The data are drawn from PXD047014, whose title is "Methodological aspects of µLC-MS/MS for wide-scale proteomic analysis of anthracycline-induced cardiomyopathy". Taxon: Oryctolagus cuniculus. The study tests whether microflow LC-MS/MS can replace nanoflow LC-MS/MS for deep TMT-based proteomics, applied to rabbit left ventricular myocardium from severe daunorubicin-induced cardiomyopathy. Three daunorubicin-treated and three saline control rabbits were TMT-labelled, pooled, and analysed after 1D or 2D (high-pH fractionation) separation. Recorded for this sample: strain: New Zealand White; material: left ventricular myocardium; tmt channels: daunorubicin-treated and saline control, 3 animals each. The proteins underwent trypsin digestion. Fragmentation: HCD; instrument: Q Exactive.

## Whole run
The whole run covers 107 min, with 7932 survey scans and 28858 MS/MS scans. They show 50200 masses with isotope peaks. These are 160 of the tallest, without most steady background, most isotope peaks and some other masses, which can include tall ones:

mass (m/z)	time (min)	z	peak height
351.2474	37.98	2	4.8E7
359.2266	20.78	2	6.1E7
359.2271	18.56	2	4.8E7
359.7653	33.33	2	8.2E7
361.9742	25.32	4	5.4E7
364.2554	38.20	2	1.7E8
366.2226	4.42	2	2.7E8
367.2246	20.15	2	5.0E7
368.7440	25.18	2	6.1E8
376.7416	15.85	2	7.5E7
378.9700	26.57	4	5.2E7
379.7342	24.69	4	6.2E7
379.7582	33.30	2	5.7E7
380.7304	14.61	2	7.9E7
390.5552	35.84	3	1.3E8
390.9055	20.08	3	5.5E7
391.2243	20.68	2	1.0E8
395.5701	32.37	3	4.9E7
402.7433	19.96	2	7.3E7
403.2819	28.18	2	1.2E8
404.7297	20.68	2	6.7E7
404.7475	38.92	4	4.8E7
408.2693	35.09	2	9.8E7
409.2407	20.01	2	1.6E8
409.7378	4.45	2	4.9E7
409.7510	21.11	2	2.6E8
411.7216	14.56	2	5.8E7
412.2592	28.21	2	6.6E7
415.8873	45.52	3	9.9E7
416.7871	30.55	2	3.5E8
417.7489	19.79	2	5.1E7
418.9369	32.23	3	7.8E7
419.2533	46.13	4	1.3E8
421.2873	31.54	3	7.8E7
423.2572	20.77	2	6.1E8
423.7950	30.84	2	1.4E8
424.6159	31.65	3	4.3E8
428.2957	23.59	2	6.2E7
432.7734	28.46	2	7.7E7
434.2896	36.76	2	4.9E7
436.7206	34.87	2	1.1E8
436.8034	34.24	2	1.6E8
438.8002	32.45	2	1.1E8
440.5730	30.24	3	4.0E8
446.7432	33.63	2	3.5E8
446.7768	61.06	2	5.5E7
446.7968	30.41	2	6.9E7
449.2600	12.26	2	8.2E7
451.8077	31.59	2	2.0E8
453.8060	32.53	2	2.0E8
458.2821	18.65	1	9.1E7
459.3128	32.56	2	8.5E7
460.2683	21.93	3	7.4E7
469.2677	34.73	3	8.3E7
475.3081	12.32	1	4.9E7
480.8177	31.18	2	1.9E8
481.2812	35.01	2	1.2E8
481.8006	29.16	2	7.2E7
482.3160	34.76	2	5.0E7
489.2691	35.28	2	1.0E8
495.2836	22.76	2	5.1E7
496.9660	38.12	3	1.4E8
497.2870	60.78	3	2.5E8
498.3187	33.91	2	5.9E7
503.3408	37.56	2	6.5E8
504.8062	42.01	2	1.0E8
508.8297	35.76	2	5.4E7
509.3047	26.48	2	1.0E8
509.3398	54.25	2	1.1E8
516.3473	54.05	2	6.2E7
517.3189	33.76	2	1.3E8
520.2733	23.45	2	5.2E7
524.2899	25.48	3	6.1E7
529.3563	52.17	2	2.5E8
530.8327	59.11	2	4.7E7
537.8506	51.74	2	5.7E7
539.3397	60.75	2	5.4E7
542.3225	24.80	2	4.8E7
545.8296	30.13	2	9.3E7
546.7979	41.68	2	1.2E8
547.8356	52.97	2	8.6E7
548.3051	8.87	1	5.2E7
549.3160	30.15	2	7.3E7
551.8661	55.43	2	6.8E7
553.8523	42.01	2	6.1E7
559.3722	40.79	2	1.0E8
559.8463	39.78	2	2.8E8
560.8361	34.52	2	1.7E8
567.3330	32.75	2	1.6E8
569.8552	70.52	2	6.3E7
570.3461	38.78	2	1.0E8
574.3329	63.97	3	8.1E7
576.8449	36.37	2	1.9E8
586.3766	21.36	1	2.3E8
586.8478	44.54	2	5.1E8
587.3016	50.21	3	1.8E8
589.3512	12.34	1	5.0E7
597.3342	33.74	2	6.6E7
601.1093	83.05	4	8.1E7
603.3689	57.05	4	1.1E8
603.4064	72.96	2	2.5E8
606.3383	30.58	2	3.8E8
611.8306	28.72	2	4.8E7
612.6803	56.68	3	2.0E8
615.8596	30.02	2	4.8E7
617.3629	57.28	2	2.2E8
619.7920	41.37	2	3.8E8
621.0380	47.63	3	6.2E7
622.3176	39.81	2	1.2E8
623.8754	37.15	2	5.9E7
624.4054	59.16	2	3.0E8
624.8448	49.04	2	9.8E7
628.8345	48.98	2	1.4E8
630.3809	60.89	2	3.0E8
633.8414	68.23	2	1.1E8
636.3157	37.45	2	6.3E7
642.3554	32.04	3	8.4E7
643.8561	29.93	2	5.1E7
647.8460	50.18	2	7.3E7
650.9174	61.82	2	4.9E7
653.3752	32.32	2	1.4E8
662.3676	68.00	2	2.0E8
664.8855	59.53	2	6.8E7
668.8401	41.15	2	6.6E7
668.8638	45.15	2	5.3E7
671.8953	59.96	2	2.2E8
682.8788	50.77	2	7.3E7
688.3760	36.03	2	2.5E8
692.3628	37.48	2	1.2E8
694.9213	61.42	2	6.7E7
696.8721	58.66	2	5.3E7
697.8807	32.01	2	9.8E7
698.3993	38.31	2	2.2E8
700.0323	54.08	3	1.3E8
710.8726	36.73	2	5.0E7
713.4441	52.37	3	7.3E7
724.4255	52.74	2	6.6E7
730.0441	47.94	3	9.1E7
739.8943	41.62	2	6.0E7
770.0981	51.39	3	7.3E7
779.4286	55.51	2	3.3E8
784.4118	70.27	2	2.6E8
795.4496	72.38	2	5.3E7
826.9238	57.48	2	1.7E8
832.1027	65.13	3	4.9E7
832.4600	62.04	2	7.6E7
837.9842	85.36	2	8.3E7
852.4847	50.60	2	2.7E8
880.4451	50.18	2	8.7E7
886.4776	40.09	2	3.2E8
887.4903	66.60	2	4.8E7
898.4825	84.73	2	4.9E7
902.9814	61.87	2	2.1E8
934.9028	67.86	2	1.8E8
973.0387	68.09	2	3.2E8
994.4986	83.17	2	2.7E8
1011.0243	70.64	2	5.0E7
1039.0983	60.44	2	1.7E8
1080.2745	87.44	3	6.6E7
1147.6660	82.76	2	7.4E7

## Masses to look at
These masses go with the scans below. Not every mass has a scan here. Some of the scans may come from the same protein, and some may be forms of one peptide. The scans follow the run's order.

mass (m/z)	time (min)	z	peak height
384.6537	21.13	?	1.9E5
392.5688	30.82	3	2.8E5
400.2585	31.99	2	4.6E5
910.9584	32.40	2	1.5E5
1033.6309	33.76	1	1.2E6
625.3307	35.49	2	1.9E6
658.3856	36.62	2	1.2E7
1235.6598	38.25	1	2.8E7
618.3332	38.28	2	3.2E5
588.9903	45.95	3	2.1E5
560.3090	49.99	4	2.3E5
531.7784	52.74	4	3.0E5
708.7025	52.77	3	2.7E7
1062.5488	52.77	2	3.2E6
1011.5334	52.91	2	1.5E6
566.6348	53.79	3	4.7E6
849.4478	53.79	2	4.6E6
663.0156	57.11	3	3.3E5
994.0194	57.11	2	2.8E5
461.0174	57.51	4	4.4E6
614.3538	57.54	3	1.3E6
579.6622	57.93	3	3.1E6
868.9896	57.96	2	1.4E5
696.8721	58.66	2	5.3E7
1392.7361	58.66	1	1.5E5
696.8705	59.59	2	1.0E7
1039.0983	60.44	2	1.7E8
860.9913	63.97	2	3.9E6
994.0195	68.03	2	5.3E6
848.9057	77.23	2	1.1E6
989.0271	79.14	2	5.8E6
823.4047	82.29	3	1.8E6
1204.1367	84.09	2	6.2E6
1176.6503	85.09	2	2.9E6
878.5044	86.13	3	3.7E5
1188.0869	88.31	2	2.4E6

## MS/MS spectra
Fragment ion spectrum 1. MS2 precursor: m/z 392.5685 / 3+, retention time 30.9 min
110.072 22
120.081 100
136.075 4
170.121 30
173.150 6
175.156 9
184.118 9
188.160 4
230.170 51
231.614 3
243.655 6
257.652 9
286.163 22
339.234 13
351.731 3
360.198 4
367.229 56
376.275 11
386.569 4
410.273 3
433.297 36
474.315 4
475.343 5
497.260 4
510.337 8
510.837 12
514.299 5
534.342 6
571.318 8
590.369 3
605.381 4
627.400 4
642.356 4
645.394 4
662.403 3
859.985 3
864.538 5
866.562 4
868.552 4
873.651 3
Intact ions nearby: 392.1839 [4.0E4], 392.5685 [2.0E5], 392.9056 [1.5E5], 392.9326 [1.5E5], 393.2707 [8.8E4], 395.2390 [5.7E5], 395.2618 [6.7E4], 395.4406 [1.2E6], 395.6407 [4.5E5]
Interpreted peaks:
  110.072 immonium H
  120.081 immonium F
  184.118 b1^2+
  230.170 intact tag
  257.652 b2^2+
  286.163 b3^2+
  339.234 a1
  367.229 b1
  376.275 y1
  386.569 parent-H2O^3+
  433.297 y2
  514.299 b2
  534.342 y3
  571.318 b3
  605.381 y4
  642.356 b4
  662.403 y5
Peptide call: [TMT6plex]-HFGATGK[TMT6plex] [99%]
From: Myosin-7 (MYH7, G1TW48)

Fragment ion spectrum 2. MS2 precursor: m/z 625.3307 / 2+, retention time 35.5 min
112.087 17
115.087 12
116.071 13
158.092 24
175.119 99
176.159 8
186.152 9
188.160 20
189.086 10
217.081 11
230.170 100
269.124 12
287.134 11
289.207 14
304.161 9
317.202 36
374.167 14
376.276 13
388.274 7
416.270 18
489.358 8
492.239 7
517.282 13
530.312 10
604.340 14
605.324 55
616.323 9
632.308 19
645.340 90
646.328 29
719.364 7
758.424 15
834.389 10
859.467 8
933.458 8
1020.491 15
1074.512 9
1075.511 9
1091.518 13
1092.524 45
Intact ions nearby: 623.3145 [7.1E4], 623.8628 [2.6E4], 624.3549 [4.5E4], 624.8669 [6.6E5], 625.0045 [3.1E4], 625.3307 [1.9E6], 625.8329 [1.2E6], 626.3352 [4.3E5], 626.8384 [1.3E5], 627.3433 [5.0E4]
Interpreted peaks:
  112.087 immonium R-NH3
  158.092 y1-NH3
  175.119 y1
  189.086 TS internal
  217.081 SQ[Deamidated] internal
  230.170 intact tag
  287.134 y2-NH3
  289.207 a1
  304.161 y2
  317.202 b1
  374.167 y3-NH3
  388.274 a2
  416.270 b2
  492.239 y4
  530.312 b3
  605.324 y5
  616.323 parent-H2O^2+
  645.340 b4
  758.424 b5
  834.389 y7
  859.467 b6
  933.458 y8
Peptide call: [TMT6plex]-SVNDLTSQ[Deamidated]R [90%]
From: Myosin-7 (MYH7, G1TW48)

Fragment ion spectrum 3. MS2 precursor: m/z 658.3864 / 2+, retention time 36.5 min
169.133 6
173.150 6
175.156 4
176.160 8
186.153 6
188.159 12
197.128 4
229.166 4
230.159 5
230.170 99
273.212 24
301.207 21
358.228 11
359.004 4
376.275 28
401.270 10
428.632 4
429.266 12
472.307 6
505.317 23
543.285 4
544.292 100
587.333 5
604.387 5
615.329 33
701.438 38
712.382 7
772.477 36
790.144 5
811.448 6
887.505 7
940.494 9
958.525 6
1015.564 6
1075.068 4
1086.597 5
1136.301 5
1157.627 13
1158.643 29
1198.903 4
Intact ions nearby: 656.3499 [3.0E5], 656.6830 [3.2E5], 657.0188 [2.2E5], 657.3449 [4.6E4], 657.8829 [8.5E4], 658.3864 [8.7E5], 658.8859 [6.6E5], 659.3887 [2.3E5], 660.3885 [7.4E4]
Interpreted peaks:
  169.133 PV-CO internal
  197.128 PV internal
  230.170 intact tag
  273.212 a1
  301.207 b1
  358.228 b2
  376.275 y1
  401.270 a3
  429.266 b3
  505.317 y2
  544.292 b4
  587.333 a5
  604.387 y3
  615.329 b5
  701.438 y4
  712.382 b6
  772.477 y5
  811.448 b7
  887.505 y6
  940.494 b8
  1015.564 y8
Peptide call: [TMT6plex]-AGADAPVEK[TMT6plex] [99%]
From: Myosin-7 (MYH7, G1TW48)

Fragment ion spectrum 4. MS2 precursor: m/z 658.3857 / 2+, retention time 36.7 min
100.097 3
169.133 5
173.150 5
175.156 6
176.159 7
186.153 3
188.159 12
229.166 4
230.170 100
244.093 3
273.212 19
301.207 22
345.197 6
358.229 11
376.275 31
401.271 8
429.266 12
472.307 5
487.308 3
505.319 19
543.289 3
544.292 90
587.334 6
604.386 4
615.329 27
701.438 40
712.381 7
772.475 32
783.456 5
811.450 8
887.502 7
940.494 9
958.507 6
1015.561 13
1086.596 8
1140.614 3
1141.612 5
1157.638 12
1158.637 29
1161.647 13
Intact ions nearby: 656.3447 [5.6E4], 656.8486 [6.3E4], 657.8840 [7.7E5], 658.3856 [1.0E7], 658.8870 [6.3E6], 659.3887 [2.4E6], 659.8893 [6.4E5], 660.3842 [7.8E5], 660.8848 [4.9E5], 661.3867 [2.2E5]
Same precursor as scan 3 and at about the same time. Recurring here: scan 3's b8, y1, y2, y3, y4, y5, y6 and y8.
Interpreted peaks:
  230.170 intact tag
  244.093 GAD internal
  273.212 a1
  301.207 b1
  358.229 b2
  376.275 y1
  401.271 a3
  429.266 b3
  487.308 y2-H2O
  505.319 y2
  544.292 b4
  587.334 a5
  604.386 y3
  615.329 b5
  701.438 y4
  712.381 b6
  772.475 y5
  783.456 a7
  811.450 b7
  887.502 y6
  940.494 b8
  1015.561 y8
Peptide call: [TMT6plex]-AGADAPVEK[TMT6plex] [99%]
From: Myosin-7 (MYH7, G1TW48)

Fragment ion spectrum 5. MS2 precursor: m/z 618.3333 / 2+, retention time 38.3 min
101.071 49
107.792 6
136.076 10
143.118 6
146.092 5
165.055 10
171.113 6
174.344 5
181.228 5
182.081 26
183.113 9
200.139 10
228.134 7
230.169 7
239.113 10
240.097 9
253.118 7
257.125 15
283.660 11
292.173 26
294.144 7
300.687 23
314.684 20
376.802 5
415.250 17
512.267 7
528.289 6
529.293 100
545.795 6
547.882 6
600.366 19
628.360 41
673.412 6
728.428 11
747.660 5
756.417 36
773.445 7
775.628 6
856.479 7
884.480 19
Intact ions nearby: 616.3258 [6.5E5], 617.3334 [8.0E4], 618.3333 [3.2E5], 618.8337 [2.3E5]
Interpreted peaks:
  101.071 immonium Q
  136.076 immonium Y
  143.118 VA-CO internal
  171.113 VA internal
  182.081 y1
  200.139 VQ-CO internal
  228.134 VQ internal
  230.169 intact tag
  253.118 y2
  257.125 QQ internal
  415.250 b2
  512.267 b3-NH3
  529.293 b3
  600.366 a4
  628.360 b4
  728.428 a5
  756.417 b5
  856.479 a6
  884.480 b6
Peptide call: [TMT6plex]-GQNVQQVAY [99%]
From: Myosin-7 (MYH7, G1TW48)

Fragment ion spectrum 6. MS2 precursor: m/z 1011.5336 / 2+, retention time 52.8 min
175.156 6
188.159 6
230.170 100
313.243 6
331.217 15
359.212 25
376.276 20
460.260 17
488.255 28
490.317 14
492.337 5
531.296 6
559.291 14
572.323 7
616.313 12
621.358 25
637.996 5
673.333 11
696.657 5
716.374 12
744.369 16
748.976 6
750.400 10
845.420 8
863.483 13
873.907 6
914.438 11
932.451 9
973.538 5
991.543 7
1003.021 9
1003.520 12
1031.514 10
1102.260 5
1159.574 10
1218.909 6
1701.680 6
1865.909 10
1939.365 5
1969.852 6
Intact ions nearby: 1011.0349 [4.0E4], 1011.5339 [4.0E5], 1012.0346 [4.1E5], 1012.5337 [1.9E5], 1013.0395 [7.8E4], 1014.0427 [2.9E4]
Interpreted peaks:
  230.170 intact tag
  331.217 a1
  359.212 b1
  376.276 y1
  460.260 a2
  488.255 b2
  490.317 y2
  531.296 a3
  559.291 b3
  616.313 b4
  621.358 y3
  673.333 b5
  716.374 a6
  744.369 b6
  750.400 y4
  845.420 b7
  863.483 y5
  914.438 b8-H2O
  932.451 b8
  973.538 y6-H2O
  991.543 y6
  1003.021 parent-NH3^2+
  1003.520 a9
  1031.514 b9
  1159.574 b10
Peptide call: [TMT6plex]-EEAGGATSVQIEMNK[TMT6plex] [99%]
From: Myosin-7 (MYH7, G1TW48) (or a close relative)

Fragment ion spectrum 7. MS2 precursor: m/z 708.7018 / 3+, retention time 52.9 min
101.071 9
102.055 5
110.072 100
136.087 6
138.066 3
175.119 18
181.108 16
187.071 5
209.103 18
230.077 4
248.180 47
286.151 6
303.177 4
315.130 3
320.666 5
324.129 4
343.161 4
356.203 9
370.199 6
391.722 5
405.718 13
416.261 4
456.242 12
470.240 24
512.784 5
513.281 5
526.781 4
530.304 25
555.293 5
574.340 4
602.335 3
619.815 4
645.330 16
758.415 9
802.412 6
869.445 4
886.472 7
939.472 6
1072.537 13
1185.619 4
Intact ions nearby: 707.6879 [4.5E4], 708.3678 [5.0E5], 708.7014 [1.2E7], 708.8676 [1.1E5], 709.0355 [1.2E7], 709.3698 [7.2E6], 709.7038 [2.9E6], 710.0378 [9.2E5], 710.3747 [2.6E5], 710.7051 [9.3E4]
Interpreted peaks:
  101.071 immonium Q
  102.055 immonium E
  110.072 immonium H
  175.119 y1
  187.071 AD internal
  230.077 DN internal
  286.151 y2-NH3
  303.177 y2
  315.130 GEQ internal
  320.666 b4^2+
  343.161 IDN internal
  370.199 b5^2+
  405.718 b6^2+
  416.261 y3
  456.242 IDNL internal
  470.240 b7^2+
  513.281 y4-NH3
  526.781 b8^2+
  530.304 y4
  555.293 b9^2+
  619.815 b10^2+
  645.330 y5
  758.415 y6
  869.445 y7-NH3
  886.472 y7
  939.472 b7
  1072.537 y9
  1185.619 y10
Peptide call: [TMT6plex]-HADSVAELGEQIDNLQR [99%]
From: Myosin-7 (MYH7, G1TW48) (or a close relative)

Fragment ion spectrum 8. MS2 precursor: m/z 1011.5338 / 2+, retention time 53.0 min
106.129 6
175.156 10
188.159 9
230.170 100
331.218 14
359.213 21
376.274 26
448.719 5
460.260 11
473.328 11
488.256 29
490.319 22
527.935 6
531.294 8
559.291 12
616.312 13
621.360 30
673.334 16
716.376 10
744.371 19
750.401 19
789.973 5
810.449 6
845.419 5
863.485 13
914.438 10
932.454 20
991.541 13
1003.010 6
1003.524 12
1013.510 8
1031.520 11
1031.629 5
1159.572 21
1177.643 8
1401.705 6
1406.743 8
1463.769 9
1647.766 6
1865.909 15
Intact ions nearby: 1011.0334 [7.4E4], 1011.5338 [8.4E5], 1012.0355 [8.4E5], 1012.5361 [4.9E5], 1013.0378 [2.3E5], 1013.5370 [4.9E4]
Same precursor as scan 6 and at about the same time. Recurring here: scan 6's b9, b10, y1, y2, y3, y4, y5 and y6.
Interpreted peaks:
  230.170 intact tag
  331.218 a1
  359.213 b1
  376.274 y1
  460.260 a2
  488.256 b2
  490.319 y2
  531.294 a3
  559.291 b3
  616.312 b4
  621.360 y3
  673.334 b5
  716.376 a6
  744.371 b6
  750.401 y4
  845.419 b7
  863.485 y5
  914.438 b8-H2O
  932.454 b8
  991.541 y6
  1003.010 parent-NH3^2+
  1003.524 a9
  1013.510 b9-H2O
  1031.520 b9
  1159.572 b10
  1177.643 y8
  1401.705 b12
  1406.743 y11
  1463.769 y12
Peptide call: [TMT6plex]-EEAGGATSVQIEMNK[TMT6plex] [99%]
From: Myosin-7 (MYH7, G1TW48) (or a close relative)

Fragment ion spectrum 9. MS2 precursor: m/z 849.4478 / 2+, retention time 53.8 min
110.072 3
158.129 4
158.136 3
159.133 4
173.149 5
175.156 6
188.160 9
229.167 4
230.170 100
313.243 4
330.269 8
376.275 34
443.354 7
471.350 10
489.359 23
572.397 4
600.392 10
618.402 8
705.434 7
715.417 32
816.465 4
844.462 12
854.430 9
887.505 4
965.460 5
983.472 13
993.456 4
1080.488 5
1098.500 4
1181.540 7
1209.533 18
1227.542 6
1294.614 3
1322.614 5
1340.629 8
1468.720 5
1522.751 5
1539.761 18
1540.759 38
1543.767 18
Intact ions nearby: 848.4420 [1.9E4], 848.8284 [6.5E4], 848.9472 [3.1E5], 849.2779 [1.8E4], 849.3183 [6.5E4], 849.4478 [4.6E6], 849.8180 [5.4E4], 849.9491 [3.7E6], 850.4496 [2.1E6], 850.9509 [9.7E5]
Interpreted peaks:
  230.170 intact tag
  330.269 a1
  376.275 y1
  443.354 a2
  471.350 b2
  489.359 y2
  572.397 a3
  600.392 b3
  618.402 y3
  705.434 y4
  715.417 b4
  816.465 a5
  844.462 b5
  854.430 y5
  965.460 y6-H2O
  983.472 y6
  993.456 b6
  1080.488 b7
  1098.500 y7
  1181.540 a8
  1209.533 b8
  1227.542 y8
  1294.614 a9
  1322.614 b9
  1340.629 y9
Peptide call: K[TMT6plex]LEDEC[Methylthio]SELK[TMT6plex] [60%] or [TMT6plex]-KLEDEC[Methylthio]SELK[TMT6plex] [35%]
Positional isomers that this scan does not fully resolve.
From: Myosin-7 (MYH7, G1TW48) (or a close relative)

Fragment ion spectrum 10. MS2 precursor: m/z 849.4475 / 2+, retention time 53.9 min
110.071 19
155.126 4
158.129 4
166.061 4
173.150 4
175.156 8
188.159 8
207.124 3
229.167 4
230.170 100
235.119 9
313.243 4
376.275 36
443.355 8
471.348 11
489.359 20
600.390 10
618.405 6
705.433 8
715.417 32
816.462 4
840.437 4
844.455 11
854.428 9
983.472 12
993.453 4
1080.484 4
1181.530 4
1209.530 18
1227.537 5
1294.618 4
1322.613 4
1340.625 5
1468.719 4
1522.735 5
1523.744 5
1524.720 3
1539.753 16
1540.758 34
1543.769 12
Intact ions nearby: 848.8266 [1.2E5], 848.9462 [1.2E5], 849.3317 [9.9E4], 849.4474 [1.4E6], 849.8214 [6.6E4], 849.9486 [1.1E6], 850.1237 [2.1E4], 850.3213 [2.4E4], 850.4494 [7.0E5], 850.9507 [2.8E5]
Interpreted peaks:
  230.170 intact tag
  376.275 y1
  443.355 a2
  471.348 b2
  489.359 y2
  600.390 b3
  618.405 y3
  705.433 y4
  715.417 b4
  816.462 a5
  840.437 parent-H2O^2+
  844.455 b5
  854.428 y5
  983.472 y6
  993.453 b6
  1080.484 b7
  1181.530 a8
  1209.530 b8
  1227.537 y8
  1294.618 a9
  1322.613 b9
  1340.625 y9
Peptide call: K[TMT6plex]LEDEC[Methylthio]SELK[TMT6plex] [65%] or [TMT6plex]-KLEDEC[Methylthio]SELK[TMT6plex] [35%]
Positional isomers that this scan does not fully resolve.
From: Myosin-7 (MYH7, G1TW48) (or a close relative)

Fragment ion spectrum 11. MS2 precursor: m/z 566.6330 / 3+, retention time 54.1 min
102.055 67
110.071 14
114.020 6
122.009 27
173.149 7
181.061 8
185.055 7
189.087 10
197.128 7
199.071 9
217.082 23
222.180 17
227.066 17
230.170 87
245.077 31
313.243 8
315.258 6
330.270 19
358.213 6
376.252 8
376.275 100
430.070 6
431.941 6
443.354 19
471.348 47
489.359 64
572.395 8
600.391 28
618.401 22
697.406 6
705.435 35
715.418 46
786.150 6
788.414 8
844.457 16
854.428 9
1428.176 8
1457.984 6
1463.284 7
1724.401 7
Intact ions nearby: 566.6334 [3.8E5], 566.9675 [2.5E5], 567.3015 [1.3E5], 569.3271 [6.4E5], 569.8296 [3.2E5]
Interpreted peaks:
  102.055 immonium E
  189.087 SE-CO internal
  199.071 SE-H2O internal
  217.082 SE internal
  227.066 ED-H2O internal
  230.170 intact tag
  245.077 ED internal
  330.270 a1
  358.213 b4^2+
  376.275 y1
  443.354 a2
  471.348 b2
  489.359 y2
  572.395 a3
  600.391 b3
  618.401 y3
  697.406 b4-H2O
  705.435 y4
  715.418 b4
  844.457 b5
  854.428 y5
Peptide call: K[TMT6plex]LEDEC[Methylthio]SELK[TMT6plex] [95%]
From: Myosin-7 (MYH7, G1TW48) (or a close relative)

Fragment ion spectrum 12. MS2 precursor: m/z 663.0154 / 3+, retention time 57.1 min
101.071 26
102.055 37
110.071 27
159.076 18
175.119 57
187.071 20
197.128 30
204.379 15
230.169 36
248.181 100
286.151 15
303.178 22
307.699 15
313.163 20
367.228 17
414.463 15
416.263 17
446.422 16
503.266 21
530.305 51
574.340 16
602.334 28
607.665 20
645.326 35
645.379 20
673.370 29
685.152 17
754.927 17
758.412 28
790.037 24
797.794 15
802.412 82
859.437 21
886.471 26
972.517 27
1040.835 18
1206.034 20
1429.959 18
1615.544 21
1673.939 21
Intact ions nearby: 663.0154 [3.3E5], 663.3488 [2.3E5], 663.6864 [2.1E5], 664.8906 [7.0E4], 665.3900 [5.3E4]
Against scan 7, this peptide measures about 137.06 Da lighter. The peaks in common include that scan's y1, y2, y3, y4, y5, y6 and y7. Moved by the same mass: that scan's b7 to 802.412 (b6 here).
Interpreted peaks:
  101.071 immonium Q
  102.055 immonium E
  159.076 GE-CO internal
  175.119 y1
  187.071 GE internal
  230.169 intact tag
  286.151 y2-NH3
  303.178 y2
  416.263 y3
  503.266 b3
  530.305 y4
  574.340 a4
  602.334 b4
  645.326 y5
  645.379 a5
  673.370 b5
  758.412 y6
  802.412 b6
  886.471 y7
  972.517 b8
Peptide call: [TMT6plex]-ADSVAELGEQIDNLQR [99%]
From: Myosin-7 (MYH7, G1TW48) (or a close relative)

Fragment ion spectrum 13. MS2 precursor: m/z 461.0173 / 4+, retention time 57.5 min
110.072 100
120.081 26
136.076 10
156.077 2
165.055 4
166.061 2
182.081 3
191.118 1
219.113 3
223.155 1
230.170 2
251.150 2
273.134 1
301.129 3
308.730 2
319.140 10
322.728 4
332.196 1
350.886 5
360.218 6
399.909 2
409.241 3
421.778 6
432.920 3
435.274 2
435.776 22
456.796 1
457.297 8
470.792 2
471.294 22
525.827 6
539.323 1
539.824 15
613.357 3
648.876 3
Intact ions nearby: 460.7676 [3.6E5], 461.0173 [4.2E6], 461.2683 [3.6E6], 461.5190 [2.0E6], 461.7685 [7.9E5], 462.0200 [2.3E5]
Interpreted peaks:
  110.072 immonium H
  120.081 immonium F
  136.076 immonium Y
  182.081 y1
  191.118 FA-CO internal
  219.113 FA internal
  223.155 IH-CO internal
  230.170 intact tag
  251.150 IH internal
  301.129 y2-H2O
  319.140 y2
  322.728 b2^2+
  332.196 FAL internal
  360.218 b6^3+
  409.241 b7^3+
  432.920 b8^3+
  435.274 ALIH internal
  435.776 b4^2+
  471.294 b5^2+
  539.824 b6^2+
  613.357 b7^2+
  648.876 b8^2+
Peptide call: [TMT6plex]-GK[TMT6plex]PEAHFALIHY [99%]
From: Myosin-7 (MYH7, G1TW48)

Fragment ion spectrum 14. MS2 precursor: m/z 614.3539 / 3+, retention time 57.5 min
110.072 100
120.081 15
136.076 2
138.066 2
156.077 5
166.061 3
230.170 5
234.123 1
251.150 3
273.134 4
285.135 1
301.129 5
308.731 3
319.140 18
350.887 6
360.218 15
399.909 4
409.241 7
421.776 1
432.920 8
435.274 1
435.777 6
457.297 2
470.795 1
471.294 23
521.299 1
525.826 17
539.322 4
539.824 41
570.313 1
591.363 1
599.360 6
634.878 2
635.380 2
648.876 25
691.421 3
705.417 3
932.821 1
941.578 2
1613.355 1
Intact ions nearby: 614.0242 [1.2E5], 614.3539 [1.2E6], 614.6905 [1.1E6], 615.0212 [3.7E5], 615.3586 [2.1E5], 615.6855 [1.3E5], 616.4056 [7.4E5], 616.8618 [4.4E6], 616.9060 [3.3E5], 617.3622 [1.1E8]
Same neutral mass as scan 13, at another charge and at about the same time. Shared peaks include that scan's b4^2+, b5^2+, b6^2+, b8^2+ and y2.
Interpreted peaks:
  110.072 immonium H
  120.081 immonium F
  136.076 immonium Y
  230.170 intact tag
  251.150 IH internal
  285.135 HF internal
  301.129 y2-H2O
  319.140 y2
  435.274 ALIH internal
  435.777 b4^2+
  471.294 b5^2+
  539.824 b6^2+
  648.876 b8^2+
  705.417 b9^2+
  941.578 b5
Peptide call: [TMT6plex]-GK[TMT6plex]PEAHFALIHY [99%]
From: Myosin-7 (MYH7, G1TW48)

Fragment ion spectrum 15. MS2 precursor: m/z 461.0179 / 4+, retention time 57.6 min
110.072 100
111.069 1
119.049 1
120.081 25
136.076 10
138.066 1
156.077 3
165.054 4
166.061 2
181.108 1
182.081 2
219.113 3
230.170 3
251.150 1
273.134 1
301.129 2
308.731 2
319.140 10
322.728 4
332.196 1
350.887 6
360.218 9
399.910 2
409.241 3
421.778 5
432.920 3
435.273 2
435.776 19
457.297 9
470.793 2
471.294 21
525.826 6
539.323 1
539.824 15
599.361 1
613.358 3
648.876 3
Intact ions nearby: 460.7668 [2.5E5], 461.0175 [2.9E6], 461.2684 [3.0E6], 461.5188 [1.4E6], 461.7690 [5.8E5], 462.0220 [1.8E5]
Same precursor as scan 13 and at about the same time. Recurring here: scan 13's b6^2+, b6^3+, b7^2+, b7^3+, b8^2+, b8^3+, y1 and y2.
Interpreted peaks:
  110.072 immonium H
  120.081 immonium F
  136.076 immonium Y
  182.081 y1
  219.113 FA internal
  230.170 intact tag
  251.150 IH internal
  301.129 y2-H2O
  319.140 y2
  322.728 b2^2+
  332.196 FAL internal
  360.218 b6^3+
  409.241 b7^3+
  432.920 b8^3+
  435.273 ALIH internal
  435.776 b4^2+
  471.294 b5^2+
  539.824 b6^2+
  613.358 b7^2+
  648.876 b8^2+
Peptide call: [TMT6plex]-GK[TMT6plex]PEAHFALIHY [99%]
From: Myosin-7 (MYH7, G1TW48)

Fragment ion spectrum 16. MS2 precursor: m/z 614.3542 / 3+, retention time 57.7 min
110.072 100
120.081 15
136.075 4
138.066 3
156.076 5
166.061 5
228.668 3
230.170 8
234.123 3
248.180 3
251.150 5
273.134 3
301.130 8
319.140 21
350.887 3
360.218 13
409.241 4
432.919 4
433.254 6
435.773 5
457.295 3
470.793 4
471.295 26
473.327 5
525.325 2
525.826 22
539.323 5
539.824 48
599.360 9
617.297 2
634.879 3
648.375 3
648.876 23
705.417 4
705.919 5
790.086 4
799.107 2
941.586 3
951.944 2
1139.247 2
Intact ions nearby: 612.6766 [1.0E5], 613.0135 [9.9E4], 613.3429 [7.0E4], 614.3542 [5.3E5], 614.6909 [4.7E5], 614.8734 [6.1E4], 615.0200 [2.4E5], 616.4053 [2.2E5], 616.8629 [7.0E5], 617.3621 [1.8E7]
The same neutral mass as scan 13, at another charge and at about the same time. Shared peaks include scan 13's b4^2+, b5^2+, b6^2+, b8^2+ and y2.
Interpreted peaks:
  110.072 immonium H
  120.081 immonium F
  136.075 immonium Y
  230.170 intact tag
  251.150 IH internal
  301.130 y2-H2O
  319.140 y2
  435.773 b4^2+
  471.295 b5^2+
  539.824 b6^2+
  648.876 b8^2+
  705.417 b9^2+
  705.919 b9^2+ iso1
  941.586 b5
Peptide call: [TMT6plex]-GK[TMT6plex]PEAHFALIHY [98%]
From: Myosin-7 (MYH7, G1TW48)

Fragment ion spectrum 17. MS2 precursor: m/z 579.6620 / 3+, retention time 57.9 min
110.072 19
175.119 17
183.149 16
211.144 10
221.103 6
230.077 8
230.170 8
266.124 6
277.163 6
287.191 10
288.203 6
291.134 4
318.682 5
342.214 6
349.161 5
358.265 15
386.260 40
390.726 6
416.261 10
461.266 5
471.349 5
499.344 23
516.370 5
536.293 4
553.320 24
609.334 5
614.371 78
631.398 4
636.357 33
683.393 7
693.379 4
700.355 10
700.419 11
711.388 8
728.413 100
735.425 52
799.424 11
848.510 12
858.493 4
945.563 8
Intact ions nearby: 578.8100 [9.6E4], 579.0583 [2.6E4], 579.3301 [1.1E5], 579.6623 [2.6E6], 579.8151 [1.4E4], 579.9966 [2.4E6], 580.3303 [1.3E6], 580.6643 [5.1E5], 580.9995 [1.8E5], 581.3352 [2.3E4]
Interpreted peaks:
  110.072 immonium H
  175.119 y1
  183.149 PL-CO internal
  211.144 PL internal
  230.077 DN internal
  230.170 intact tag
  266.124 HQ internal
  277.163 y4^2+
  287.191 b1
  288.203 y2
  358.265 a2
  386.260 b2
  416.261 y3
  471.349 a3
  499.344 b3
  536.293 y4-NH3
  553.320 y4
  614.371 b4
  636.357 y5-CH4SO
  700.355 y5
  700.419 a5
  711.388 b5-NH3
  728.413 b5
  735.425 y6-CH4SO
  799.424 y6
  848.510 y7-CH4SO
  945.563 y8-CH4SO
Peptide call: [TMT6plex]-GVIDNPLVM[Oxidation]HQLR [99%]
From: Myosin-7 (MYH7, G1TW48)

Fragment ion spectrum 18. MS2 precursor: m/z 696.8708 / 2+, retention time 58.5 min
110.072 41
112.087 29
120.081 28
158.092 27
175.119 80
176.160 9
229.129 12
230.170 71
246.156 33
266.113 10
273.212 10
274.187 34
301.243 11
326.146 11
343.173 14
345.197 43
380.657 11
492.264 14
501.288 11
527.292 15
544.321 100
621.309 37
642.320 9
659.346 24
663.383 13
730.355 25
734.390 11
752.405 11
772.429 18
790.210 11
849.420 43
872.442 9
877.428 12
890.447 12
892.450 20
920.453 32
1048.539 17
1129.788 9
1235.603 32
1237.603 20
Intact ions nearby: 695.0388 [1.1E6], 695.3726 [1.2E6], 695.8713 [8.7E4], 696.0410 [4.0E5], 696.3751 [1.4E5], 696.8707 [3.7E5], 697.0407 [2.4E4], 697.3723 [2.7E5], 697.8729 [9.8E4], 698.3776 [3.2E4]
Interpreted peaks:
  112.087 immonium R-NH3
  120.081 immonium F
  158.092 y1-NH3
  175.119 y1
  229.129 y2-NH3
  230.170 intact tag
  246.156 y2
  343.173 y3-NH3
  345.197 b1
  492.264 b2
  527.292 y5-NH3
  544.321 y5
  621.309 b3
  642.320 y6-NH3
  659.346 y6
  734.390 b4
  772.429 y7
  849.420 b5
  920.453 b6
  1048.539 y9
Peptide call: [TMT6plex]-DFELN[Deamidated]ALNAR [99%]
From: Myosin-7 (MYH7, G1TW48)

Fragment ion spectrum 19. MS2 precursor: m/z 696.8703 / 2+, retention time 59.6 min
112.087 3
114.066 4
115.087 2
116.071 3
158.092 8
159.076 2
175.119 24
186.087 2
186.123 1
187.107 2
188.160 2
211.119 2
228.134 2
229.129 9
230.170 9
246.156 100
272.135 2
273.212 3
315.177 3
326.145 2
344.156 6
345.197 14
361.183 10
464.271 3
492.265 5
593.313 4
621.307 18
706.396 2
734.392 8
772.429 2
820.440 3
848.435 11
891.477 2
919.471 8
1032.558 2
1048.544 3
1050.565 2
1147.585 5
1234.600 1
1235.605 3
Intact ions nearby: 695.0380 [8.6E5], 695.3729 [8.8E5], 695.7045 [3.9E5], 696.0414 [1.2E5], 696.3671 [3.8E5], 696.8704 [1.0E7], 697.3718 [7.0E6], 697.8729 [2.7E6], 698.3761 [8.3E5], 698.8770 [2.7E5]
Same precursor as scan 18. A modification may sit on another residue here, which would move the fragments between the two sites. Recurring here: that scan's b1, b2, b3, b4, y1, y2, y7 and y9.
Interpreted peaks:
  112.087 immonium R-NH3
  158.092 y1-NH3
  175.119 y1
  186.087 NA internal
  228.134 LN internal
  229.129 y2-NH3
  230.170 intact tag
  246.156 y2
  344.156 y3-NH3
  345.197 b1
  361.183 y3
  464.271 a2
  492.265 b2
  593.313 a3
  621.307 b3
  706.396 a4
  734.392 b4
  772.429 y7
  820.440 a5
  848.435 b5
  891.477 a6
  919.471 b6
  1032.558 b7
  1048.544 y9
  1147.585 b8
Peptide call: [TMT6plex]-DFELNALN[Deamidated]AR [99%]
From: Myosin-7 (MYH7, G1TW48)

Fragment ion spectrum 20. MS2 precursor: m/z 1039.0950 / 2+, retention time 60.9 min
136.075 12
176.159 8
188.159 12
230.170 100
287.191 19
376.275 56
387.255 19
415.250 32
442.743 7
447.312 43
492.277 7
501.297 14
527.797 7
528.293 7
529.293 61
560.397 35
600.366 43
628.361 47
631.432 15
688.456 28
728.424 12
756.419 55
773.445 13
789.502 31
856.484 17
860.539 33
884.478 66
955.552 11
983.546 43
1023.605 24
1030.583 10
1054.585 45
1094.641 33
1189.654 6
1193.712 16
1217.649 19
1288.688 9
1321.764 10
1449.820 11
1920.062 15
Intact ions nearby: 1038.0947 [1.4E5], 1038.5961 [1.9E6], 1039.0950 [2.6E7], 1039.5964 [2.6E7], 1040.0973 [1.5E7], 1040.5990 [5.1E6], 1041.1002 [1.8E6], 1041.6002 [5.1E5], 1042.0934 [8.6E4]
Compared with scan 5, the neutral mass is about 841.52 Da heavier. The peaks in common include scan 5's b2, b3, b4, b5 and b6. Shifted by that mass: scan 5's y1 to 1023.605 (y8 here), y2 to 1094.641 (y9 here).
Interpreted peaks:
  136.075 immonium Y
  230.170 intact tag
  287.191 b1
  376.275 y1
  387.255 a2
  415.250 b2
  447.312 y2
  501.297 a3
  529.293 b3
  560.397 y3
  600.366 a4
  628.361 b4
  631.432 y4
  688.456 y5
  728.424 a5
  756.419 b5
  789.502 y6
  856.484 a6
  860.539 y7
  884.478 b6
  955.552 a7
  983.546 b7
  1023.605 y8
  1030.583 parent-NH3^2+
  1054.585 b8
  1094.641 y9
  1189.654 a9
  1193.712 y10
  1217.649 b9
  1288.688 b10
  1321.764 y11
  1449.820 y12
Peptide call: [TMT6plex]-GQNVQQVAYATGALAK[TMT6plex] [99%]
From: Myosin-7 (MYH7, G1TW48)

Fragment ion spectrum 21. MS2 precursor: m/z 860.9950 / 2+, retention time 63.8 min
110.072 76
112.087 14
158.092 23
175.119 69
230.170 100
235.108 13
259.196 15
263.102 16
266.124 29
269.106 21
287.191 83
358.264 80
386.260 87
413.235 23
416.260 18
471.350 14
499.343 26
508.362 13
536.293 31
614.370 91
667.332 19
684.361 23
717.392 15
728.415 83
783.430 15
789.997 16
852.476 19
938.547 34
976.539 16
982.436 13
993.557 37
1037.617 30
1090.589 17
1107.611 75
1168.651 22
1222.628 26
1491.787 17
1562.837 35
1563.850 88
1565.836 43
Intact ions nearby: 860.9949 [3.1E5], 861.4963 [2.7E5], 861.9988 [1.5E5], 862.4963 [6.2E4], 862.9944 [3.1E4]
Compared with scan 17, this peptide measures about 15.99 Da lighter. Shared peaks include scan 17's b1, b2, b3, b4, b5, y1 and y3. Moved by the same mass: that scan's y5 to 684.361, y6 to 783.430.
Interpreted peaks:
  110.072 immonium H
  112.087 immonium R-NH3
  158.092 y1-NH3
  175.119 y1
  230.170 intact tag
  259.196 a1
  266.124 HQ internal
  269.106 MH internal
  287.191 b1
  358.264 a2
  386.260 b2
  416.260 y3
  471.350 a3
  499.343 b3
  536.293 y4-NH3
  614.370 b4
  667.332 y5-NH3
  684.361 y5
  717.392 b11^2+
  728.415 b5
  783.430 y6
  852.476 parent-NH3^2+
  938.547 b7
  976.539 y8-NH3
  993.557 y8
  1037.617 b8
  1090.589 y9-NH3
  1107.611 y9
  1168.651 b9
  1222.628 y10
Peptide call: [TMT6plex]-GVIDNPLVMHQLR [99%]
From: Myosin-7 (MYH7, G1TW48)

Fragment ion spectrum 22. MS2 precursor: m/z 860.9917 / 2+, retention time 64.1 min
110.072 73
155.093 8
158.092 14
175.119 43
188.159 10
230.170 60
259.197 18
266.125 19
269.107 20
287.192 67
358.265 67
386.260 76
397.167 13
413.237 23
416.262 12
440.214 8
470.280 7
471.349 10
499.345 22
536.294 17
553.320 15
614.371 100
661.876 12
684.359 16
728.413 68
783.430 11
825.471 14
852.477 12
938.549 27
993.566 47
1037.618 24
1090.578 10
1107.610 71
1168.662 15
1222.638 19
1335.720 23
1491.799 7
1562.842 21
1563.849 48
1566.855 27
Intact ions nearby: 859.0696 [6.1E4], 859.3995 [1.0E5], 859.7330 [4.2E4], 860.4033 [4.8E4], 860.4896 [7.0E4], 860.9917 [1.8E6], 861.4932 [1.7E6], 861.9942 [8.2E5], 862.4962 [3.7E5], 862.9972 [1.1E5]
Same precursor as scan 21 and at about the same time. The peaks in common include scan 21's b9, y1, y3, y5, y6, y8, y9 and y10.
Interpreted peaks:
  110.072 immonium H
  158.092 y1-NH3
  175.119 y1
  230.170 intact tag
  259.197 a1
  266.125 HQ internal
  269.107 MH internal
  287.192 b1
  358.265 a2
  386.260 b2
  397.167 MHQ internal
  416.262 y3
  440.214 IDNP internal
  471.349 a3
  499.345 b3
  536.294 y4-NH3
  553.320 y4
  614.371 b4
  684.359 y5
  728.413 b5
  783.430 y6
  825.471 b6
  852.477 parent-NH3^2+
  938.549 b7
  993.566 y8
  1037.618 b8
  1090.578 y9-NH3
  1107.610 y9
  1168.662 b9
  1222.638 y10
  1335.720 y11
Peptide call: [TMT6plex]-GVIDNPLVMHQLR [99%]
From: Myosin-7 (MYH7, G1TW48)

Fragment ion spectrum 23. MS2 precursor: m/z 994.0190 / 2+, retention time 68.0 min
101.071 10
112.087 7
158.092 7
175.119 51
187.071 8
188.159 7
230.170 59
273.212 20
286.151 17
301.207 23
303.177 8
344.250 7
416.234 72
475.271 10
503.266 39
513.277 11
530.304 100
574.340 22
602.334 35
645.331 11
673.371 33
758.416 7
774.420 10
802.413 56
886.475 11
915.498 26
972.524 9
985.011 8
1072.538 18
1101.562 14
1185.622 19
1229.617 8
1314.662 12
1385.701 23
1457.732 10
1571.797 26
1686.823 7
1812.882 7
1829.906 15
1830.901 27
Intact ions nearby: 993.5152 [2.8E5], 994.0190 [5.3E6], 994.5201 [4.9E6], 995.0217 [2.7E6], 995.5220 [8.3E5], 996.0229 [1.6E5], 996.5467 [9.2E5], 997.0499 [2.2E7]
The same neutral mass as scan 12, in a different charge state, but 11 min later. The peaks in common include that scan's b6, b8, y1, y2, y4, y5, y6 and y7.
Interpreted peaks:
  101.071 immonium Q
  112.087 immonium R-NH3
  158.092 y1-NH3
  175.119 y1
  187.071 GE internal
  230.170 intact tag
  273.212 a1
  286.151 y2-NH3
  301.207 b1
  303.177 y2
  416.234 b2
  475.271 a3
  503.266 b3
  513.277 y4-NH3
  530.304 y4
  574.340 a4
  602.334 b4
  645.331 y5
  673.371 b5
  758.416 y6
  774.420 a6
  802.413 b6
  886.475 y7
  915.498 b7
  972.524 b8
  985.011 parent-H2O^2+
  1072.538 y9
  1101.562 b9
  1185.622 y10
  1229.617 b10
  1314.662 y11
  1385.701 y12
  1457.732 b12
  1686.823 y15
Peptide call: [TMT6plex]-ADSVAELGEQIDNLQR [99%]
From: Myosin-7 (MYH7, G1TW48) (or a close relative)

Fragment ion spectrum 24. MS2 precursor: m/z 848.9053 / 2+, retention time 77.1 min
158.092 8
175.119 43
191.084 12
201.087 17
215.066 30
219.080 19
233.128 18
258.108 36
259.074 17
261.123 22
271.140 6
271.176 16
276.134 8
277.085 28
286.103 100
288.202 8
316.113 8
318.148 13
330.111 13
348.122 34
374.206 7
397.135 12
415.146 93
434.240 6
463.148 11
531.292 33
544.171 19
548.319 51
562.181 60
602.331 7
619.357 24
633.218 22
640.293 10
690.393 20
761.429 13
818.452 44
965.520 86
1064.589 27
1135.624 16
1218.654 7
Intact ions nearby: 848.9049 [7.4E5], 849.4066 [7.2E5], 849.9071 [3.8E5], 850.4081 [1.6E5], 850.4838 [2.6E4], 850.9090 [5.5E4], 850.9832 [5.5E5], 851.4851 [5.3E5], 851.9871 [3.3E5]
Interpreted peaks:
  158.092 y1-NH3
  175.119 y1
  191.084 M[Oxidation]A-CO internal
  201.087 AE internal
  215.066 b2
  219.080 M[Oxidation]A internal
  233.128 PY-CO internal
  258.108 a3
  259.074 EM[Oxidation]-H2O internal
  261.123 PY internal
  271.140 GAAA internal
  271.176 y2-NH3
  276.134 FGA internal
  277.085 EM[Oxidation] internal
  286.103 b3
  288.202 y2
  316.113 DAE internal
  318.148 M[Oxidation]AV internal
  330.111 AEM[Oxidation]-H2O internal
  348.122 AEM[Oxidation] internal
  374.206 PYL internal
  397.135 b4-H2O
  415.146 b4
  434.240 y3-NH3
  463.148 DAEM[Oxidation] internal
  531.292 y4-NH3
  544.171 b5-H2O
  548.319 y4
  562.181 b5
  602.331 y5-NH3
  619.357 y5
  633.218 b6
  690.393 y6
  761.429 y7
  818.452 y8
  965.520 y9
  1064.589 y10
  1135.624 y11
  1218.654 y12-CH4SO
Peptide call: [Acetyl]-GDAEM[Oxidation]AVFGAAAPYLR [99%]
From: Myosin-7 (MYH7, G1TW48)

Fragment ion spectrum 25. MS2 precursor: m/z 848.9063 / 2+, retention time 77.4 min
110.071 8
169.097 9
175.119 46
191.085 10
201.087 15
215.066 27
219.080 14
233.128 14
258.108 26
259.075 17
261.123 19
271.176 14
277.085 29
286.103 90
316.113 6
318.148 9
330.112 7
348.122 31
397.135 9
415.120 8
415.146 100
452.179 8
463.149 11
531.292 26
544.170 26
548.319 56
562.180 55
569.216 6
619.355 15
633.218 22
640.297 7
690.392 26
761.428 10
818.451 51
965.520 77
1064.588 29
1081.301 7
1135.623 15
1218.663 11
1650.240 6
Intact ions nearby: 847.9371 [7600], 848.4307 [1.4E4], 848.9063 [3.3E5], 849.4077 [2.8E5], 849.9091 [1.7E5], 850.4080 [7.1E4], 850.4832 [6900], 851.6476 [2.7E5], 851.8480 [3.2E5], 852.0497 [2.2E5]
The same precursor as scan 24 and at about the same time. Recurring here: that scan's y4, y5, y6, y7, y8, y9, y10 and y11.
Interpreted peaks:
  169.097 AP internal
  175.119 y1
  191.085 M[Oxidation]A-CO internal
  201.087 AE internal
  215.066 b2
  219.080 M[Oxidation]A internal
  233.128 PY-CO internal
  258.108 a3
  259.075 EM[Oxidation]-H2O internal
  261.123 PY internal
  271.176 y2-NH3
  277.085 EM[Oxidation] internal
  286.103 b3
  316.113 DAE internal
  318.148 M[Oxidation]AV internal
  330.112 AEM[Oxidation]-H2O internal
  348.122 AEM[Oxidation] internal
  397.135 b4-H2O
  415.146 b4
  463.149 DAEM[Oxidation] internal
  531.292 y4-NH3
  544.170 b5-H2O
  548.319 y4
  562.180 b5
  569.216 b6-CH4SO
  619.355 y5
  633.218 b6
  690.392 y6
  761.428 y7
  818.451 y8
  965.520 y9
  1064.588 y10
  1135.623 y11
  1218.663 y12-CH4SO
Peptide call: [Acetyl]-GDAEM[Oxidation]AVFGAAAPYLR [99%]
From: Myosin-7 (MYH7, G1TW48)

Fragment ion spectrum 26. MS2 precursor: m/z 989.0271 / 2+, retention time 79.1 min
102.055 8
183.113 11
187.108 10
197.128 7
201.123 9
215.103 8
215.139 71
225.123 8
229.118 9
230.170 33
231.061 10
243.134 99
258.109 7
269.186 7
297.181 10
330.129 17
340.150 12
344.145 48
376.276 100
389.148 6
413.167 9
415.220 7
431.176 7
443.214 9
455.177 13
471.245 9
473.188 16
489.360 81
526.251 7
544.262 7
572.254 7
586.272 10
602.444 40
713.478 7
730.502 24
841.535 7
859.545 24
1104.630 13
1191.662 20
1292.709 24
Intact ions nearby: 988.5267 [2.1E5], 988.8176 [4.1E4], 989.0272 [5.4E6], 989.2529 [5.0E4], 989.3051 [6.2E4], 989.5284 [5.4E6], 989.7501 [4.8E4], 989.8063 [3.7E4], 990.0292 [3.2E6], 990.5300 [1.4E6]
Interpreted peaks:
  102.055 immonium E
  183.113 VT-H2O internal
  187.108 DV-CO internal
  201.123 VT internal
  215.103 DV internal
  215.139 a2
  225.123 b2-H2O
  229.118 LD internal
  230.170 intact tag
  231.061 DD internal
  243.134 b2
  258.109 EQ internal
  330.129 DDV internal
  344.145 LDD internal
  376.276 y1
  389.148 MEQ internal
  431.176 DDVT internal
  443.214 LDDV internal
  471.245 b4
  473.188 ELDD internal
  489.360 y2
  586.272 b5
  602.444 y3
  713.478 y4-NH3
  730.502 y4
  841.535 y5-H2O
  859.545 y5
  1104.630 y7
  1191.662 y8
  1292.709 y9
Peptide call: LELDDVTSNMEQIIK[TMT6plex] [99%]
From: Myosin-7 (MYH7, G1TW48)

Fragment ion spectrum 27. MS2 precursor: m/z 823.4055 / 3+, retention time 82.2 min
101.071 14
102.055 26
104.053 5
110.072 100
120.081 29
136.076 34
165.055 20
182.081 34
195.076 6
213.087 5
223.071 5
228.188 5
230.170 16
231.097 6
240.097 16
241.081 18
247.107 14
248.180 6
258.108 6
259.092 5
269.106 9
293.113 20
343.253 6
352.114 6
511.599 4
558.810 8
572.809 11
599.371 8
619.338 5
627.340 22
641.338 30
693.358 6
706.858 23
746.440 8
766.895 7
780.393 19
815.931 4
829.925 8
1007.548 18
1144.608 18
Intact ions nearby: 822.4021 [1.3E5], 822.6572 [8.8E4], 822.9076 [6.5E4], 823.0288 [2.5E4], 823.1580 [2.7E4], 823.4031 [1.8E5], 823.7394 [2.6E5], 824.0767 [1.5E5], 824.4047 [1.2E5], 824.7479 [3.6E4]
Interpreted peaks:
  101.071 immonium Q
  102.055 immonium E
  104.053 immonium M
  110.072 immonium H
  120.081 immonium F
  136.076 immonium Y
  182.081 y1
  230.170 intact tag
  231.097 EE-CO internal
  240.097 EQ-H2O internal
  241.081 EE-H2O internal
  258.108 EQ internal
  259.092 EE internal
  269.106 HM internal
  293.113 y2-H2O
  343.253 b1
  572.809 b7^2+
  599.371 b3
  641.338 b8^2+
  706.858 b9^2+
  746.440 b4
  780.393 b10^2+
  829.925 b11^2+
  1007.548 b6
  1144.608 b7
Peptide call: [TMT6plex]-LQQFFNHHMFVLEQEEY [99%]
From: Myosin-7 (MYH7, G1TW48)

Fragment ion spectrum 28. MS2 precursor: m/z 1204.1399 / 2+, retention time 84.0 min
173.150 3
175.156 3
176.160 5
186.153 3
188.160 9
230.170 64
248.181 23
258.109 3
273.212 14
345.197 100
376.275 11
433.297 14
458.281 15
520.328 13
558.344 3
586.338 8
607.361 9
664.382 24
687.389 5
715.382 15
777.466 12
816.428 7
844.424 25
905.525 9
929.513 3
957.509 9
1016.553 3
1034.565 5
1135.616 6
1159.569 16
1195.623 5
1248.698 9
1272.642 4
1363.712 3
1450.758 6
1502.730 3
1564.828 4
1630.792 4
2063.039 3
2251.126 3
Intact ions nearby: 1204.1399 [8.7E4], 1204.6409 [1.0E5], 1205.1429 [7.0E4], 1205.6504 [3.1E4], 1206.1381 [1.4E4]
Interpreted peaks:
  230.170 intact tag
  258.109 QE internal
  345.197 b1
  376.275 y1
  433.297 y2
  458.281 b2
  520.328 y3
  558.344 a3
  586.338 b3
  607.361 y4
  664.382 y5
  687.389 a4
  715.382 b4
  777.466 y6
  816.428 a5
  844.424 b5
  905.525 y7
  929.513 a6
  957.509 b6
  1016.553 y8-H2O
  1034.565 y8
  1135.616 y9
  1159.569 b8
  1195.623 parent-NH3^2+
  1248.698 y10
  1272.642 b9
  1450.758 y12
  1502.730 b11
  1630.792 b12
Peptide call: [TMT6plex]-N[Deamidated]LQEEISDLTEQLGSSGK[TMT6plex] [99%]
From: Myosin-7 (MYH7, G1TW48)

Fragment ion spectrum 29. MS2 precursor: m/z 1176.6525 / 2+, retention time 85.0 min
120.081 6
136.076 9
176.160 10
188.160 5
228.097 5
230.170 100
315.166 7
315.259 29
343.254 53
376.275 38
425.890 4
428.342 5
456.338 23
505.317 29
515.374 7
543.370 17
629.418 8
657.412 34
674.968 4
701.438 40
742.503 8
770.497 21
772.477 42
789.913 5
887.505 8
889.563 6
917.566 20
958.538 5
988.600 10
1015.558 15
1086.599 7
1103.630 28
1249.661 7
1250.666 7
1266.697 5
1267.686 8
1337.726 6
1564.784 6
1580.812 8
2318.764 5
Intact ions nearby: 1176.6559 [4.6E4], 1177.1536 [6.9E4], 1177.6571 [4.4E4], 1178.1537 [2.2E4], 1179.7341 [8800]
Against scan 3, the neutral mass is about 1036.53 Da heavier. Recurring here: scan 3's y1, y2, y4, y5, y6 and y8. Shifted by that mass: that scan's b1 to 1337.726 (b10 here), b4 to 1580.812 (b13 here).
Interpreted peaks:
  120.081 immonium F
  136.076 immonium Y
  230.170 intact tag
  315.166 LSN internal
  315.259 a1
  343.254 b1
  376.275 y1
  428.342 a2
  456.338 b2
  505.317 y2
  515.374 a3
  543.370 b3
  629.418 a4
  657.412 b4
  701.438 y4
  742.503 a5
  770.497 b5
  772.477 y5
  887.505 y6
  917.566 b6
  958.538 y7
  988.600 b7
  1015.558 y8
  1086.599 y9
  1103.630 b8
  1249.661 y10
  1250.666 y10 iso1
  1266.697 b9
  1337.726 b10
  1564.784 y13-H2O
  1580.812 b13
Peptide call: [TMT6plex]-LLSNLFAN[Deamidated]YAGADAPVEK[TMT6plex] [99%]
From: Myosin-7 (MYH7, G1TW48)

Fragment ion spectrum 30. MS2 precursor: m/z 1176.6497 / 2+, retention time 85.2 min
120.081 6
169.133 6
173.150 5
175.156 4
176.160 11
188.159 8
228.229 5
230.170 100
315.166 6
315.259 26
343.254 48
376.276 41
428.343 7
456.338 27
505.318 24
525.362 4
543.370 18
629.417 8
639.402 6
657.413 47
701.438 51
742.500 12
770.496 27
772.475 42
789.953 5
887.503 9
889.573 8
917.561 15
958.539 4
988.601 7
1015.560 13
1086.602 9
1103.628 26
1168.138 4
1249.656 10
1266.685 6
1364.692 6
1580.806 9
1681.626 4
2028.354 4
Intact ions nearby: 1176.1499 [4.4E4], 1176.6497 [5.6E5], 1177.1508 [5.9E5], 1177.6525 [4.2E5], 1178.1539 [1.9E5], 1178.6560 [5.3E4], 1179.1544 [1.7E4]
The same precursor as scan 29 and at about the same time. Recurring here: that scan's y2, y4, y5, y6, y7, y8, y9 and y10.
Interpreted peaks:
  120.081 immonium F
  230.170 intact tag
  315.166 LSN internal
  315.259 a1
  343.254 b1
  376.276 y1
  428.343 a2
  456.338 b2
  505.318 y2
  525.362 b3-H2O
  543.370 b3
  629.417 a4
  639.402 b4-H2O
  657.413 b4
  701.438 y4
  742.500 a5
  770.496 b5
  772.475 y5
  887.503 y6
  889.573 a6
  917.561 b6
  958.539 y7
  988.601 b7
  1015.560 y8
  1086.602 y9
  1103.628 b8
  1168.138 parent-NH3^2+
  1249.656 y10
  1266.685 b9
  1364.692 y11
  1580.806 b13
Peptide call: [TMT6plex]-LLSNLFAN[Deamidated]YAGADAPVEK[TMT6plex] [99%]
From: Myosin-7 (MYH7, G1TW48)

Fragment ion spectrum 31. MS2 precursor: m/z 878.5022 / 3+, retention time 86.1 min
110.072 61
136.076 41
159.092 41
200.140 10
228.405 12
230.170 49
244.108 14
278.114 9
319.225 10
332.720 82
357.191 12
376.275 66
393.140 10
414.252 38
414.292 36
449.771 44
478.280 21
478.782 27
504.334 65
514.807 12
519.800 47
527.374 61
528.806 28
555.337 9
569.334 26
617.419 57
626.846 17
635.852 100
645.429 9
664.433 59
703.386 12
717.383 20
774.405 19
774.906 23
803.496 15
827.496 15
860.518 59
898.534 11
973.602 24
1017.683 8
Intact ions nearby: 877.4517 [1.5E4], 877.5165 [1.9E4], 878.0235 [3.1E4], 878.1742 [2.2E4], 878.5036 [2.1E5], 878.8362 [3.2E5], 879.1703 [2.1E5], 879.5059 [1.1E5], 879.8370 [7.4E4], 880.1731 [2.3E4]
Interpreted peaks:
  110.072 immonium H
  136.076 immonium Y
  159.092 immonium W
  230.170 intact tag
  244.108 GW internal
  278.114 YN internal
  332.720 b4^2+
  357.191 LGW internal
  376.275 y1
  393.140 DYN internal
  414.252 b5^2+
  414.292 b2
  449.771 b6^2+
  478.280 b7^2+
  504.334 y2
  519.800 b8-H2O^2+
  527.374 b3
  528.806 b8^2+
  569.334 b9-H2O^2+
  617.419 y3
  626.846 b10-H2O^2+
  635.852 b10^2+
  664.433 b4
  717.383 b11^2+
  774.405 b12^2+
  774.906 b12^2+ iso1
  803.496 y4
  827.496 b5
  860.518 y5
  898.534 b6
  973.602 y6
Peptide call: [TMT6plex]-ALIHYAGTVDYNILGWLQK[TMT6plex] [99%]
From: Myosin-7 (MYH7, G1TW48)

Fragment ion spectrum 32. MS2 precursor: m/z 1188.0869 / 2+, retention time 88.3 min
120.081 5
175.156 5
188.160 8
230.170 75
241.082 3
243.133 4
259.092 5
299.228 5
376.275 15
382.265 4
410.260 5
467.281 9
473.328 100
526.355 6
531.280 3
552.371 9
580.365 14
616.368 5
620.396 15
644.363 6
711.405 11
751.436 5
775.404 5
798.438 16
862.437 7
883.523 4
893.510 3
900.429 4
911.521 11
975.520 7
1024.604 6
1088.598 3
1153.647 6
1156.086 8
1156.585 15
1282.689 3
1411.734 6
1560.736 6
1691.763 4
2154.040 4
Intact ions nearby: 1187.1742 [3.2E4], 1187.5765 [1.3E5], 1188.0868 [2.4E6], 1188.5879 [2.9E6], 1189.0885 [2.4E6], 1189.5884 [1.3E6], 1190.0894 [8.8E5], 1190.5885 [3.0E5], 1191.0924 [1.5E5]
Interpreted peaks:
  120.081 immonium F
  230.170 intact tag
  241.082 EE-H2O internal
  243.133 LE internal
  259.092 EE internal
  299.228 a1
  376.275 y1
  410.260 b2-CH4SO
  467.281 b3-CH4SO
  473.328 y2
  531.280 b3
  580.365 b4-CH4SO
  616.368 a4
  620.396 y3
  644.363 b4
  711.405 b5-CH4SO
  751.436 y4
  775.404 b5
  798.438 b6-CH4SO
  862.437 b6
  900.429 y5
  911.521 b7-CH4SO
  975.520 b7
  1024.604 b8-CH4SO
  1088.598 b8
  1153.647 b9-CH4SO
  1156.086 parent-CH4SO^2+
  1156.585 parent-CH4SO^2+ iso1
  1282.689 b10-CH4SO
  1411.734 b11-CH4SO
  1560.736 b12-CH4SO
  1691.763 b13-CH4SO
Peptide call: [TMT6plex]-PM[Oxidation]GIMSILEEEC[Methylthio]MFPK[TMT6plex] [75%] or [TMT6plex]-P[Oxidation]MGIMSILEEEC[Methylthio]MFPK[TMT6plex] [25%]
Positional isomers that this scan does not fully resolve.
From: Myosin-7 (MYH7, G1TW48)

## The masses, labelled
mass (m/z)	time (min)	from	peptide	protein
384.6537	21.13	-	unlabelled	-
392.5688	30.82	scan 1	[TMT6plex]-HFGATGK[TMT6plex]	MYH7
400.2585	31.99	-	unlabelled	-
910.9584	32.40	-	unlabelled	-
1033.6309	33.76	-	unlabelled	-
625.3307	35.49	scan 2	[TMT6plex]-SVNDLTSQ[Deamidated]R	MYH7
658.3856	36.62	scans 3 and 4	[TMT6plex]-AGADAPVEK[TMT6plex]	MYH7
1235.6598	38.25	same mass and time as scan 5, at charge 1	[TMT6plex]-GQNVQQVAY	MYH7
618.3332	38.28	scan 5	[TMT6plex]-GQNVQQVAY	MYH7
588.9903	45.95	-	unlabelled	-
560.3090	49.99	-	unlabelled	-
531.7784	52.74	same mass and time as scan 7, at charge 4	[TMT6plex]-HADSVAELGEQIDNLQR	MYH7 (or a close relative)
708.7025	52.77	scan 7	[TMT6plex]-HADSVAELGEQIDNLQR	MYH7 (or a close relative)
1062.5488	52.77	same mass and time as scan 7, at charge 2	[TMT6plex]-HADSVAELGEQIDNLQR	MYH7 (or a close relative)
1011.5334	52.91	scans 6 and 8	[TMT6plex]-EEAGGATSVQIEMNK[TMT6plex]	MYH7 (or a close relative)
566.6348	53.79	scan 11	K[TMT6plex]LEDEC[Methylthio]SELK[TMT6plex]	MYH7 (or a close relative)
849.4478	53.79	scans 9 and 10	K[TMT6plex]LEDEC[Methylthio]SELK[TMT6plex] (site uncertain)	MYH7 (or a close relative)
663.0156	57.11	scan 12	[TMT6plex]-ADSVAELGEQIDNLQR	MYH7 (or a close relative)
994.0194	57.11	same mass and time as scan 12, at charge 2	[TMT6plex]-ADSVAELGEQIDNLQR	MYH7 (or a close relative)
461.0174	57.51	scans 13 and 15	[TMT6plex]-GK[TMT6plex]PEAHFALIHY	MYH7
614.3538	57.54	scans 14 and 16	[TMT6plex]-GK[TMT6plex]PEAHFALIHY	MYH7
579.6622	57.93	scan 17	[TMT6plex]-GVIDNPLVM[Oxidation]HQLR	MYH7
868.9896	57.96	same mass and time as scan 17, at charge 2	[TMT6plex]-GVIDNPLVM[Oxidation]HQLR	MYH7
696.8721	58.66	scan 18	[TMT6plex]-DFELN[Deamidated]ALNAR	MYH7
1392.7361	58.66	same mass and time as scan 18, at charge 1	[TMT6plex]-DFELN[Deamidated]ALNAR	MYH7
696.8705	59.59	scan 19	[TMT6plex]-DFELNALN[Deamidated]AR	MYH7
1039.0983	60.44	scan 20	[TMT6plex]-GQNVQQVAYATGALAK[TMT6plex]	MYH7
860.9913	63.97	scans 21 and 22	[TMT6plex]-GVIDNPLVMHQLR	MYH7
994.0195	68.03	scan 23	[TMT6plex]-ADSVAELGEQIDNLQR	MYH7 (or a close relative)
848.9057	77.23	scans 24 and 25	[Acetyl]-GDAEM[Oxidation]AVFGAAAPYLR	MYH7
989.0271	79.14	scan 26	LELDDVTSNMEQIIK[TMT6plex]	MYH7
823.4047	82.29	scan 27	[TMT6plex]-LQQFFNHHMFVLEQEEY	MYH7
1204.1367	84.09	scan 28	[TMT6plex]-N[Deamidated]LQEEISDLTEQLGSSGK[TMT6plex]	MYH7
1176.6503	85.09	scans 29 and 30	[TMT6plex]-LLSNLFAN[Deamidated]YAGADAPVEK[TMT6plex]	MYH7
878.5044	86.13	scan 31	[TMT6plex]-ALIHYAGTVDYNILGWLQK[TMT6plex]	MYH7
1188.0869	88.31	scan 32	[TMT6plex]-PM[Oxidation]GIMSILEEEC[Methylthio]MFPK[TMT6plex] (site uncertain)	MYH7

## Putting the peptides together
- Scans 1, 2, 3, 4, 5, 6, 7, 8, 9, 10, 11, 12, 13, 14, 15, 16, 17, 18, 19, 20, 21, 22, 23, 24, 25, 26, 27, 28, 29, 30, 31 and 32: 19 peptides of Myosin-7 (MYH7, G1TW48). These scans cover residues 2-17, 251-257, 414-429, 485-501, 527-542, 571-596, 616-633, 682-694, 942-951, 1084-1093, 1151-1165, 1196-1212, 1226-1240, 1269-1277 and 1504-1521 of its 1935 residues. 4 of the peptides could also come from a close relative.